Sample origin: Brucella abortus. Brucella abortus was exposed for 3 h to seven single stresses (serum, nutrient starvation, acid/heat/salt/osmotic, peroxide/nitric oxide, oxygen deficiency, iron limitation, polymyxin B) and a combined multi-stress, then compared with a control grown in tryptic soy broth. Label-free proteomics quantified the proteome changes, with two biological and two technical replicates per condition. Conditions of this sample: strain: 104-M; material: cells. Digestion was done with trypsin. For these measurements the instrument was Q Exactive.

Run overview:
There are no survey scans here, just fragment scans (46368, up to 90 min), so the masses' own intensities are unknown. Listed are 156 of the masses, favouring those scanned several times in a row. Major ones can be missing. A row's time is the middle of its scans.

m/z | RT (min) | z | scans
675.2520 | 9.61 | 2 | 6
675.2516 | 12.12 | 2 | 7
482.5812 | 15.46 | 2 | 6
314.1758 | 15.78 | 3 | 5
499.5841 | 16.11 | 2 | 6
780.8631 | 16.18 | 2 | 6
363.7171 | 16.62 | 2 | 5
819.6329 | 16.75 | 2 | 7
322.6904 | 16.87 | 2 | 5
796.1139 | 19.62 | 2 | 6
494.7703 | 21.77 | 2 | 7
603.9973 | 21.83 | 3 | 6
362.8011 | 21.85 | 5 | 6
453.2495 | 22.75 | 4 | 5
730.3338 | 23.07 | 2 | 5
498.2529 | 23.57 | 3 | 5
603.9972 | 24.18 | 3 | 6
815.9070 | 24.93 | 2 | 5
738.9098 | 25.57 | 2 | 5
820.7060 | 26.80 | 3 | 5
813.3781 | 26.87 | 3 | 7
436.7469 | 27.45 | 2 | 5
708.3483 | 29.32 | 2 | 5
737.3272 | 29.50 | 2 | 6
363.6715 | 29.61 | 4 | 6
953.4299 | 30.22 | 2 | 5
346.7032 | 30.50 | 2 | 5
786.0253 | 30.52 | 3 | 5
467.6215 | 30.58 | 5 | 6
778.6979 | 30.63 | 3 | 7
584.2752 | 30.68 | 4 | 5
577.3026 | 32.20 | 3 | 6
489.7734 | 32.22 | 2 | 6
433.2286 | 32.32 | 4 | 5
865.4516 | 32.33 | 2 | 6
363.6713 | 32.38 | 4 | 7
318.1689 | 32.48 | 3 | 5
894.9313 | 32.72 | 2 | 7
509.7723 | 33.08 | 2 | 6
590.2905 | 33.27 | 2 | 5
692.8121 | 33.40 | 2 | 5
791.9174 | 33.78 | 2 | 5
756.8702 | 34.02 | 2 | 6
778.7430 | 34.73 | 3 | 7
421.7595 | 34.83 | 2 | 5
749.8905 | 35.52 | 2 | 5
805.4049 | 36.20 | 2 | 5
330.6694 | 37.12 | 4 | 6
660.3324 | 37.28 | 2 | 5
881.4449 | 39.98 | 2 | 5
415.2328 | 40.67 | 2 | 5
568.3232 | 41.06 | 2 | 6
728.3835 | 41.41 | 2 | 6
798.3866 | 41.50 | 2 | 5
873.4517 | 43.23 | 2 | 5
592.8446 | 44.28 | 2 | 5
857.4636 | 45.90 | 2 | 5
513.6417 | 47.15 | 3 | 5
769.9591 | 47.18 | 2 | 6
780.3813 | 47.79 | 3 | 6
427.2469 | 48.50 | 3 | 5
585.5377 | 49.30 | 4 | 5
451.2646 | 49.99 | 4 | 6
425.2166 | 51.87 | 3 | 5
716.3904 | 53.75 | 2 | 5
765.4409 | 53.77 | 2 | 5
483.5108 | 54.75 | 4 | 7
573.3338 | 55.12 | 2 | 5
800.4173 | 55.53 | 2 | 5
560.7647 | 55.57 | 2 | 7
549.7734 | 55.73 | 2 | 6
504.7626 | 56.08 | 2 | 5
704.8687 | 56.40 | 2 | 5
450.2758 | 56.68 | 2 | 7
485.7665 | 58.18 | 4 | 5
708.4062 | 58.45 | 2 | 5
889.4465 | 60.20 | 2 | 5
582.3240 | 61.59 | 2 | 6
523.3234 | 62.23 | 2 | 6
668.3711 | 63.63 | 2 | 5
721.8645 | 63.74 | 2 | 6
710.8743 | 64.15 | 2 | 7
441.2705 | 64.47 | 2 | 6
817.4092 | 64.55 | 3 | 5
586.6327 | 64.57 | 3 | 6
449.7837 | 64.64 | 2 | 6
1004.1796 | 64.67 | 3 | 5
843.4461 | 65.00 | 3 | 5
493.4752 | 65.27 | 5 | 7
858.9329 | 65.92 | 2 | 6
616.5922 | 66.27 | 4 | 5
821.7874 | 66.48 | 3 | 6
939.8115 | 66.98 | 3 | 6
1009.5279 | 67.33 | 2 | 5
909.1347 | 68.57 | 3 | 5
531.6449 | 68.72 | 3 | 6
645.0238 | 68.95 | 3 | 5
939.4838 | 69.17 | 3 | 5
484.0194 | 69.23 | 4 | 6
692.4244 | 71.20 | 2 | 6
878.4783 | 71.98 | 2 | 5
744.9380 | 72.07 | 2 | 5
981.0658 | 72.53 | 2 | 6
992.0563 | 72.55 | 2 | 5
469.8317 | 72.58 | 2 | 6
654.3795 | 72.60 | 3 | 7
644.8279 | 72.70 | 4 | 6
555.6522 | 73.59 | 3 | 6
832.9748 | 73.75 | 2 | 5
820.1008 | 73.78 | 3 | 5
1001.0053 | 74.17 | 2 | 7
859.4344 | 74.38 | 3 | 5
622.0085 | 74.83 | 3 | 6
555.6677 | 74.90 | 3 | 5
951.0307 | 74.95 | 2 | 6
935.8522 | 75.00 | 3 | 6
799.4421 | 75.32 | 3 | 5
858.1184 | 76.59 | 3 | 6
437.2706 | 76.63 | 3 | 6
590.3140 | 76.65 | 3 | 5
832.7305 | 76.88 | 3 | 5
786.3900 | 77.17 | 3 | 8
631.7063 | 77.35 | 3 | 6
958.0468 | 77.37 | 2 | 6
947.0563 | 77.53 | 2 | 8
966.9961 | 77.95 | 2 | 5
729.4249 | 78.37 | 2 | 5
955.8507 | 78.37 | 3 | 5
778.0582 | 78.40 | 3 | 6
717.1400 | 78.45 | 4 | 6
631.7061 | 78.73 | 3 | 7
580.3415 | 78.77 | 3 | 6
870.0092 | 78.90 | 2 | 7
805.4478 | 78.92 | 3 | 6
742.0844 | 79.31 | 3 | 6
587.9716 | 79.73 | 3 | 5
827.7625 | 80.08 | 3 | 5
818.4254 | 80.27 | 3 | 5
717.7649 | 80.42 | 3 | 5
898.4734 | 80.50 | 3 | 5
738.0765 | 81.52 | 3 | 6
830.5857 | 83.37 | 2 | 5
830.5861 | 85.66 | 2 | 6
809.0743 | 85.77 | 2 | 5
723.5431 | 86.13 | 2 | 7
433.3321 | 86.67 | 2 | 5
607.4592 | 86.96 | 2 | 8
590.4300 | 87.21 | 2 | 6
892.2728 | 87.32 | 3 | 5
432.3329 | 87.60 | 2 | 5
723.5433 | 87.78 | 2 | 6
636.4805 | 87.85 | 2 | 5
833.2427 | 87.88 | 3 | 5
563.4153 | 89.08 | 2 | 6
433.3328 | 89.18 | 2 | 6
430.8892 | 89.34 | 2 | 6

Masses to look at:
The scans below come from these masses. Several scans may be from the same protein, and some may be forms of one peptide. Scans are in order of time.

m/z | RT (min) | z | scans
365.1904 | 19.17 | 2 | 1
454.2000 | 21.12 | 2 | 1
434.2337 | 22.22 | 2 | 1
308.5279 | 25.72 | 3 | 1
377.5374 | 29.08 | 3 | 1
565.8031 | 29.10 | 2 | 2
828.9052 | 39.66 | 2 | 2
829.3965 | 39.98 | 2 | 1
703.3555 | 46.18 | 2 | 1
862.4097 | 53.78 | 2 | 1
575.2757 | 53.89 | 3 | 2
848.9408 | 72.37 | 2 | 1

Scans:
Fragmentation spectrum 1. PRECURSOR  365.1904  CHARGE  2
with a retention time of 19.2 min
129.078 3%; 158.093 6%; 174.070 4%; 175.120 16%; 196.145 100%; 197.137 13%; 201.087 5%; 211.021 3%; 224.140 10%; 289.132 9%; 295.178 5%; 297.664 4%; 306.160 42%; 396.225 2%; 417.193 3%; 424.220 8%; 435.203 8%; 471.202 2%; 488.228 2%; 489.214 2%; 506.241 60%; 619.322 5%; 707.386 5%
Annotated peaks: b(3)-H2O = 224.140, y(4)-NH3 = 471.202, y(4) = 488.228
Leading candidate: ALGHGM[Oxidation]K 45%

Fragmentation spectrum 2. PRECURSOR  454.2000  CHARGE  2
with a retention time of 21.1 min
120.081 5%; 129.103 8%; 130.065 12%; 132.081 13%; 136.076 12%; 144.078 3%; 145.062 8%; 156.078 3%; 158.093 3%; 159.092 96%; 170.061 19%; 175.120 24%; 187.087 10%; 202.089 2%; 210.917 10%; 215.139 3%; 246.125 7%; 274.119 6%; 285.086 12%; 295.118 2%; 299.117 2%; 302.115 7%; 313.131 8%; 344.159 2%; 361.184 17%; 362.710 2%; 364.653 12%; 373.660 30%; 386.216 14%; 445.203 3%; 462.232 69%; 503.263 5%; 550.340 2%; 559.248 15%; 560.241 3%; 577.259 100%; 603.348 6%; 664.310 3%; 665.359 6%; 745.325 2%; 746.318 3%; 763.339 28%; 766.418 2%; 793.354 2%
Annotated peaks: b(2) = 145.062, y(1)-NH3 = 158.093, imm. W = 159.092, y(1) = 175.120, int(SW-CO) = 246.125, int(SW) = 274.119, int(WD) = 302.115, b(3)-H2O = 313.131, y(3)-NH3 = 344.159, y(3) = 361.184, y(6)-NH3++ = 373.660, y(4)-NH3 = 445.203, y(4) = 462.232, y(5)-H2O = 559.248, y(5) = 577.259, y(6)-H2O = 745.325, y(6)-NH3 = 746.318, y(6) = 763.339
Leading candidate: GSWDTGER 99%

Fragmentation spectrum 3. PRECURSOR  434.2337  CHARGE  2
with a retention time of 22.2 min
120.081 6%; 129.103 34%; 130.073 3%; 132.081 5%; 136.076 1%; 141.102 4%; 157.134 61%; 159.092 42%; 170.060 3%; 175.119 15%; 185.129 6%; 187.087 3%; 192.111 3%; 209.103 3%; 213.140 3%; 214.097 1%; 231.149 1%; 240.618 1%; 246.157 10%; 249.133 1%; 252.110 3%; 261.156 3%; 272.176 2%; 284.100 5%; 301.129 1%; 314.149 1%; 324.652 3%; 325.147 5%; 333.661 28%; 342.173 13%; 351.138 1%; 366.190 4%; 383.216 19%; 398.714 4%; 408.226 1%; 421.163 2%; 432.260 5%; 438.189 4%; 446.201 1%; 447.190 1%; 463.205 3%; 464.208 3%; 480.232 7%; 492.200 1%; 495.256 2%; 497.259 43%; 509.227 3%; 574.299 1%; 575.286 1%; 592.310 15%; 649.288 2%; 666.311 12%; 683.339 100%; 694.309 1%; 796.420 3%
Annotated peaks: a(2) = 157.134, imm. W = 159.092, y(1) = 175.119, b(2) = 185.129, int(HA) = 209.103, y(4)-NH3++ = 240.618, y(2) = 246.157, y(4)++ = 249.133, int(NH) = 252.110, int(WN) = 301.129, y(5)-NH3++ = 333.661, y(5)++ = 342.173, y(3)-NH3 = 366.190, y(3) = 383.216, y(6)++ = 398.714, int(WNH) = 438.189, y(4)-NH3 = 480.232, y(4) = 497.259, int(WNHA) = 509.227, y(5)-NH3 = 666.311, y(5) = 683.339, y(6) = 796.420
Leading candidate: AIWNHAR 99%

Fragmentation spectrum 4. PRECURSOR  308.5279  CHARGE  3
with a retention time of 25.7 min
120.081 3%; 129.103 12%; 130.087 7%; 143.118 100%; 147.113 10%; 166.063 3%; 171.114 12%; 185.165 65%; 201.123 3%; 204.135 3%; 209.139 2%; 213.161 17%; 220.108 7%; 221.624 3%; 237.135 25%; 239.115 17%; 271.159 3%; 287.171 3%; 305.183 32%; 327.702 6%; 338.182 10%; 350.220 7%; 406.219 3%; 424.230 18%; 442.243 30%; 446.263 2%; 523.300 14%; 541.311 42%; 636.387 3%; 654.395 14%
Annotated peaks: y(1)-H2O = 129.103, y(1)-NH3 = 130.087, a(2) = 143.118, y(1) = 147.113, b(2) = 171.114, int(LV-CO) = 185.165, y(2) = 204.135, int(VH-CO) = 209.139, int(LV) = 213.161, y(4)++ = 221.624, int(VH) = 237.135, int(HT) = 239.115, y(5)++ = 271.159, y(3)-H2O = 287.171, y(3) = 305.183, y(6)++ = 327.702, int(VHT) = 338.182, int(IVH) = 350.220, y(4)-H2O = 424.230, y(4) = 442.243, y(5)-H2O = 523.300, y(5) = 541.311, y(6)-H2O = 636.387, y(6) = 654.395
Leading candidate: GLVIVHTGK 99%

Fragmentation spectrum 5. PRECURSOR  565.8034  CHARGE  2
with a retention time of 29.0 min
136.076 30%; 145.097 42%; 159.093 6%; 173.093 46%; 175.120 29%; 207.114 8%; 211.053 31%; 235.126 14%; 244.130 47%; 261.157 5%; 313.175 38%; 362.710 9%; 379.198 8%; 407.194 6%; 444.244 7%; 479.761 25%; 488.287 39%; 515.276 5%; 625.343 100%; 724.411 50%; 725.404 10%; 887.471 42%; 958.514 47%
Annotated peaks: imm. Y = 136.076, a(2) = 145.097, b(2) = 173.093, y(1) = 175.120, b(3) = 244.130, y(5)++ = 313.175, y(6)++ = 362.710, a(4) = 379.198, b(4) = 407.194, y(7)++ = 444.244, y(8)++ = 479.761, y(4) = 488.287, y(9)++ = 515.276, y(5) = 625.343, y(6) = 724.411, y(7) = 887.471, y(8) = 958.514
Leading candidate: TAAYVHALER 99%

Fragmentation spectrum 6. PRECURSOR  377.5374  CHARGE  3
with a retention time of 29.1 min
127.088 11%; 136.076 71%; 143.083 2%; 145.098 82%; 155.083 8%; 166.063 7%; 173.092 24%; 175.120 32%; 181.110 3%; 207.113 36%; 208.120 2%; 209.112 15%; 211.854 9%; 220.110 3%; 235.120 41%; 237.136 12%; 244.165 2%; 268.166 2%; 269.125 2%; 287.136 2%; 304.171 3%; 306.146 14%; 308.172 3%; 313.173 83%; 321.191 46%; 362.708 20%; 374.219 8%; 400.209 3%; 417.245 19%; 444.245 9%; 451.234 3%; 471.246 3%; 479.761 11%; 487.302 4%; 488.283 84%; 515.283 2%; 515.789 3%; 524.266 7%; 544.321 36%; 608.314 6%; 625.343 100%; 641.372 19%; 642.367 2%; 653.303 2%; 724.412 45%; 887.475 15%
The same neutral mass as scan 5, in a different charge state and at about the same time. Shared peaks include that scan's y(5), y(5)++, y(6), y(6)++, y(7), y(7)++, y(8)++ and y(9)++.
Annotated peaks: imm. Y = 136.076, int(AA) = 143.083, a(2) = 145.098, b(2)-H2O = 155.083, b(2) = 173.092, y(1) = 175.120, int(VH) = 237.136, y(2)-NH3 = 287.136, y(5)-H2O++ = 304.171, int(AAY) = 306.146, int(VHA) = 308.172, y(5)++ = 313.173, y(6)++ = 362.708, y(3) = 417.245, y(7)++ = 444.245, int(HALE) = 451.234, y(8)-NH3++ = 471.246, y(8)++ = 479.761, y(4) = 488.283, y(9)++ = 515.283, y(9)++ M+1 = 515.789, y(5)-NH3 = 608.314, y(5) = 625.343, y(6) = 724.412, y(7) = 887.475
Leading candidate: TAAYVHALER 99%
Probably mixed in: LPGLAQR (2+), giving b(3) = 268.166, y(4) = 487.302, y(5) = 544.321, y(6) = 641.372

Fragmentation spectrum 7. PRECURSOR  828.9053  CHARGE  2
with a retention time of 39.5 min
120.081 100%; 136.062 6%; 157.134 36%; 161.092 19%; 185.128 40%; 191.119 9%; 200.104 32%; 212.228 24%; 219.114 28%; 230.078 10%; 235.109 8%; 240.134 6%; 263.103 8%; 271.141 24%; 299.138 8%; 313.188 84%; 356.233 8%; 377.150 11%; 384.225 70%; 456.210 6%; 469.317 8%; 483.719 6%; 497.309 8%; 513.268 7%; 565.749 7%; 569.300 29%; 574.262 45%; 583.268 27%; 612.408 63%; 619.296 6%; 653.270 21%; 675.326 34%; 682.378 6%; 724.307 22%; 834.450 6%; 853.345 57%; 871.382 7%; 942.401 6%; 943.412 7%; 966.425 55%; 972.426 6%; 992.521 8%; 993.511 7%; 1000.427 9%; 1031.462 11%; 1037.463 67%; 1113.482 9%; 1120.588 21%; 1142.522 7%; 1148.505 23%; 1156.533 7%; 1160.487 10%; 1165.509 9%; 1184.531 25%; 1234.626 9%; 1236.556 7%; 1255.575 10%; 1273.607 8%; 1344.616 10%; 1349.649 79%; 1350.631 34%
Annotated peaks: imm. F = 120.081, a(2) = 157.134, y(2) = 161.092, b(2) = 185.128, int(FA-CO) = 191.119, int(AQ) = 200.104, int(FA) = 219.114, int(ND) = 230.078, int(DF-CO) = 235.109, int(DF) = 263.103, int(AQA) = 271.141, b(3) = 313.188, a(4) = 356.233, int(NDF) = 377.150, b(4) = 384.225, a(5) = 469.317, b(5) = 497.309, b(13)++ = 675.326, b(8) = 834.450, y(9)-H2O = 942.401, y(9)-H2O M+1 = 943.412, b(10) = 992.521, y(10) = 1031.462, b(11) = 1120.588, y(11) = 1160.487, b(12) = 1234.626, y(12)-H2O = 1255.575, y(13) = 1344.616, b(13) = 1349.649
Leading candidate: LAQAIEAHGTQNDFAA 99%

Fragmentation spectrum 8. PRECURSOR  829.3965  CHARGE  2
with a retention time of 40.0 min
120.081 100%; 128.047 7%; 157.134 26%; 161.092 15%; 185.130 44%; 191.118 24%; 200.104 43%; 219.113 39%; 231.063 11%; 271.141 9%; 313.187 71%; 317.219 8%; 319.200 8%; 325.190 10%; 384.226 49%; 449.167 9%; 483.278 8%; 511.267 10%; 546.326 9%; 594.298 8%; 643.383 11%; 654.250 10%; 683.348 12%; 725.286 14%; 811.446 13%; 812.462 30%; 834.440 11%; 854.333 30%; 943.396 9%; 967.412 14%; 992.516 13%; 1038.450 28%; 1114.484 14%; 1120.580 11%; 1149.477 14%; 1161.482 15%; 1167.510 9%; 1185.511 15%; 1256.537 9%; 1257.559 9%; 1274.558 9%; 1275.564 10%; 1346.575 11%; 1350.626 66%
Relative to scan 7, this peptide measures about 0.98 Da heavier. Shared peaks include scan 7's b(2), b(3), b(4), b(8), b(10), b(11) and y(2). Shifted by that mass: that scan's b(13) to 1350.626, y(11) to 1161.482.
Annotated peaks: imm. F = 120.081, a(2) = 157.134, y(2) = 161.092, b(2) = 185.130, int(FA-CO) = 191.118, int(AQ) = 200.104, int(FA) = 219.113, int(N[Deamidated]D) = 231.063, int(AQA) = 271.141, b(3) = 313.187, b(4) = 384.226, int(N[Deamidated]DFA) = 449.167, b(8) = 834.440, y(9)-H2O = 943.396, b(10) = 992.516, b(11) = 1120.580, y(11) = 1161.482, y(12)-H2O = 1256.537, y(12)-NH3 = 1257.559, y(12) = 1274.558, y(12) M+1 = 1275.564, b(13) = 1350.626
Leading candidate: LAQAIEAHGTQN[Deamidated]DFAA 95%

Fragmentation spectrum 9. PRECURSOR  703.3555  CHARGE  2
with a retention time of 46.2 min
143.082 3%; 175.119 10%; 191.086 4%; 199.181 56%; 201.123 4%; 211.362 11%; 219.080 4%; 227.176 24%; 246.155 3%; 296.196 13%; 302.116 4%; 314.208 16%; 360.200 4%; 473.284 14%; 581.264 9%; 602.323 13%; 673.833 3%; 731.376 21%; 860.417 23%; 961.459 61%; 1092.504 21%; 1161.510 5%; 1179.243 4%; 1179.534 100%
Annotated peaks: y(1) = 175.119, int(SM-CO) = 191.086, a(2) = 199.181, int(LS) = 201.123, int(SM) = 219.080, b(2) = 227.176, y(2) = 246.155, b(3)-H2O = 296.196, b(3) = 314.208, y(3) = 360.200, y(4) = 473.284, y(10)-H2O++ = 581.264, y(5) = 602.323, y(6) = 731.376, y(7) = 860.417, y(8) = 961.459, y(9) = 1092.504, y(10) = 1179.534
Leading candidate: LLSMTEEELNAR 99%

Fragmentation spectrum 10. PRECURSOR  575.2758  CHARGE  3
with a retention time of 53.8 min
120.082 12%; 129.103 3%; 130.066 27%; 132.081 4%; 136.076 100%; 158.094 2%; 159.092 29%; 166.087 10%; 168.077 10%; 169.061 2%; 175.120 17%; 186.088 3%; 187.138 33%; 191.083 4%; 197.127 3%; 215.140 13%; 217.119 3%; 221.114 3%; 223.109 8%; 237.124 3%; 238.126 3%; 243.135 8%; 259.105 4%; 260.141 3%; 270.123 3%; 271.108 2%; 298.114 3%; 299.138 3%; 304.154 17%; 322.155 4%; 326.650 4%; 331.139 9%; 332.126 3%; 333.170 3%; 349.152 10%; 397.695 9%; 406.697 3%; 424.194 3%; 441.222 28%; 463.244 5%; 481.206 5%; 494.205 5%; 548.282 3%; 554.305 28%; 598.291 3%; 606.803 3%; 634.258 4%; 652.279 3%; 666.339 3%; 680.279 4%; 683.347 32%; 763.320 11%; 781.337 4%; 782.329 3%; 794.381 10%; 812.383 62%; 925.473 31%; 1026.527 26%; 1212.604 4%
Annotated peaks: imm. Y = 136.076, a(2) = 158.094, imm. W = 159.092, b(2)-H2O = 168.077, b(2)-NH3 = 169.061, y(1) = 175.120, b(2) = 186.088, int(TL-H2O) = 197.127, int(TL) = 215.140, y(3)++ = 221.114, int(LE) = 243.135, b(3)-H2O = 331.139, b(3)-NH3 = 332.126, y(5)-H2O++ = 333.170, b(3) = 349.152, y(6)-H2O++ = 397.695, y(6)++ = 406.697, y(3)-NH3 = 424.194, y(3) = 441.222, y(7)++ = 463.244, b(4)-H2O = 494.205, y(4) = 554.305, y(9)-NH3++ = 598.291, y(9)++ = 606.803, b(5)-H2O = 680.279, y(5) = 683.347, b(6)-H2O = 781.337, y(6)-H2O = 794.381, y(6) = 812.383, y(7) = 925.473, y(8) = 1026.527, y(9) = 1212.604
Leading candidate: QGYYWTLEEIHER 99%

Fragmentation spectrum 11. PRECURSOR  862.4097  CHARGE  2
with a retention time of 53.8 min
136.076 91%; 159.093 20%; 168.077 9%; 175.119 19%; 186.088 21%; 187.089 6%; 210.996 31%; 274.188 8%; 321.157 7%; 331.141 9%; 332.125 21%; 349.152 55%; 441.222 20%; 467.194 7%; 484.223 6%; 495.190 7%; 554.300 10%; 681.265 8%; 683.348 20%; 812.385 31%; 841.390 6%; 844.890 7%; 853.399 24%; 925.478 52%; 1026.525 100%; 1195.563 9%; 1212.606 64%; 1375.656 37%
Same neutral mass as scan 10, in a different charge state and at about the same time. The peaks in common include scan 10's y(1), y(3), y(4), y(5), y(6), y(7), y(8) and y(9).
Annotated peaks: imm. Y = 136.076, imm. W = 159.093, b(2)-H2O = 168.077, y(1) = 175.119, b(2) = 186.088, a(3) = 321.157, b(3)-H2O = 331.141, b(3)-NH3 = 332.125, b(3) = 349.152, y(3) = 441.222, b(4)-NH3 = 495.190, y(4) = 554.300, b(5)-NH3 = 681.265, y(5) = 683.348, y(6) = 812.385, p-H2O++ = 853.399, y(7) = 925.478, y(8) = 1026.525, y(9)-NH3 = 1195.563, y(9) = 1212.606, y(10) = 1375.656
Leading candidate: QGYYWTLEEIHER 99%

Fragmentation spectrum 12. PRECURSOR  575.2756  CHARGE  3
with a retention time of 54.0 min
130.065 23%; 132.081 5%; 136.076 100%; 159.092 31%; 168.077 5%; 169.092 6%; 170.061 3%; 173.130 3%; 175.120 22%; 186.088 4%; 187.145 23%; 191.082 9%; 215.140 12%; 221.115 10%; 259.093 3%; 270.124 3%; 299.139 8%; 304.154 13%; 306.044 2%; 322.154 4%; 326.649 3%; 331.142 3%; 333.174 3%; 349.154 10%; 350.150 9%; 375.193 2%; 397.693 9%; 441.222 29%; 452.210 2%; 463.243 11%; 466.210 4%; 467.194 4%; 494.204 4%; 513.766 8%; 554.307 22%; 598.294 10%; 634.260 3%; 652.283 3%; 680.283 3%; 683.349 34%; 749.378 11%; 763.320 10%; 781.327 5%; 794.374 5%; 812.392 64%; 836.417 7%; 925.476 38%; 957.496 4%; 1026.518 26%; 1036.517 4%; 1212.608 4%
The same neutral mass as scan 11, in a different charge state and at about the same time. Recurring here: scan 11's y(1), y(3), y(4), y(5), y(6), y(7), y(8) and y(9).
Annotated peaks: imm. Y = 136.076, imm. W = 159.092, b(2)-H2O = 168.077, y(1) = 175.120, b(2) = 186.088, int(TL-CO) = 187.145, int(TL) = 215.140, y(3)++ = 221.115, int(EE) = 259.093, int(YW-CO) = 322.154, b(3)-H2O = 331.142, y(5)-H2O++ = 333.174, b(3) = 349.154, int(YW) = 350.150, y(6)-H2O++ = 397.693, y(3) = 441.222, y(7)++ = 463.243, b(4)-H2O = 494.204, y(8)++ = 513.766, y(4) = 554.307, y(9)-NH3++ = 598.294, b(5)-H2O = 680.283, y(5) = 683.349, b(6)-H2O = 781.327, y(6)-H2O = 794.374, y(6) = 812.392, y(7) = 925.476, y(8) = 1026.518, y(9) = 1212.608
Leading candidate: QGYYWTLEEIHER 99%

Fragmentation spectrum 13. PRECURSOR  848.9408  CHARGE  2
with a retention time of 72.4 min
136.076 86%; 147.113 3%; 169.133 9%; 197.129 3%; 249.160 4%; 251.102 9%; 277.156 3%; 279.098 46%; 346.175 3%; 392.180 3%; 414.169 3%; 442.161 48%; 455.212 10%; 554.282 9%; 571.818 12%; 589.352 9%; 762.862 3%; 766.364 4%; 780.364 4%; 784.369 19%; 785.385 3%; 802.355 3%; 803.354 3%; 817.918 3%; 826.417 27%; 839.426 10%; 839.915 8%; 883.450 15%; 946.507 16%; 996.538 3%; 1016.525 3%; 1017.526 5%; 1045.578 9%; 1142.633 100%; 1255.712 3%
Annotated peaks: imm. Y = 136.076, y(1) = 147.113, int(PV-CO) = 169.133, int(PV) = 197.129, int(YL-CO) = 249.160, a(2) = 251.102, int(YL) = 277.156, b(2) = 279.098, int(DYL) = 392.180, a(3) = 414.169, b(3) = 442.161, int(PVEE) = 455.212, int(PVEEV) = 554.282, y(10)++ = 571.818, y(5) = 589.352, y(8) = 946.507, y(9) = 1045.578, y(10) = 1142.633, y(11) = 1255.712
Leading candidate: YDYLPVEEVTEVLK 99%

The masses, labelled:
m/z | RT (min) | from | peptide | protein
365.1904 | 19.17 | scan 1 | ALGHGM[Oxidation]K (only a guess) | cobO, if the peptide is right
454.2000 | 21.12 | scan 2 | GSWDTGER | cobO
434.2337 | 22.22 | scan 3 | AIWNHAR | Glutamate dehydrogenase (Q57FF3)
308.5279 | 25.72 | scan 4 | GLVIVHTGK | cobO
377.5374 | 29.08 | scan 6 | TAAYVHALER | Glutamate dehydrogenase (Q57FF3)
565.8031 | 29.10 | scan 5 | TAAYVHALER | Glutamate dehydrogenase (Q57FF3)
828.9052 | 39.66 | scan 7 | LAQAIEAHGTQNDFAA | Glutamate dehydrogenase (Q57FF3)
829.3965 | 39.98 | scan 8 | LAQAIEAHGTQN[Deamidated]DFAA | Glutamate dehydrogenase (Q57FF3)
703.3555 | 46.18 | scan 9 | LLSMTEEELNAR | cobO
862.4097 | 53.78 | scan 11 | QGYYWTLEEIHER | Glutamate dehydrogenase (Q57FF3)
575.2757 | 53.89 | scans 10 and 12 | QGYYWTLEEIHER | Glutamate dehydrogenase (Q57FF3)
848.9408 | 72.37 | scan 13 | YDYLPVEEVTEVLK | cobO

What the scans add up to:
- Scans 2, 4, 9 and 13: 4 peptides of Corrinoid adenosyltransferase (cobO, Q57CJ3). These scans cover residues 8-19, 43-51, 81-88 and 151-164 of its 212 residues. Scan 1 may belong here too.
- Scans 3, 5, 6, 7, 8, 10, 11 and 12: 4 peptides of Glutamate dehydrogenase (BruAb1_0222, Q57FF3). These scans cover residues 359-371, 382-388 and 396-421 of its 421 residues.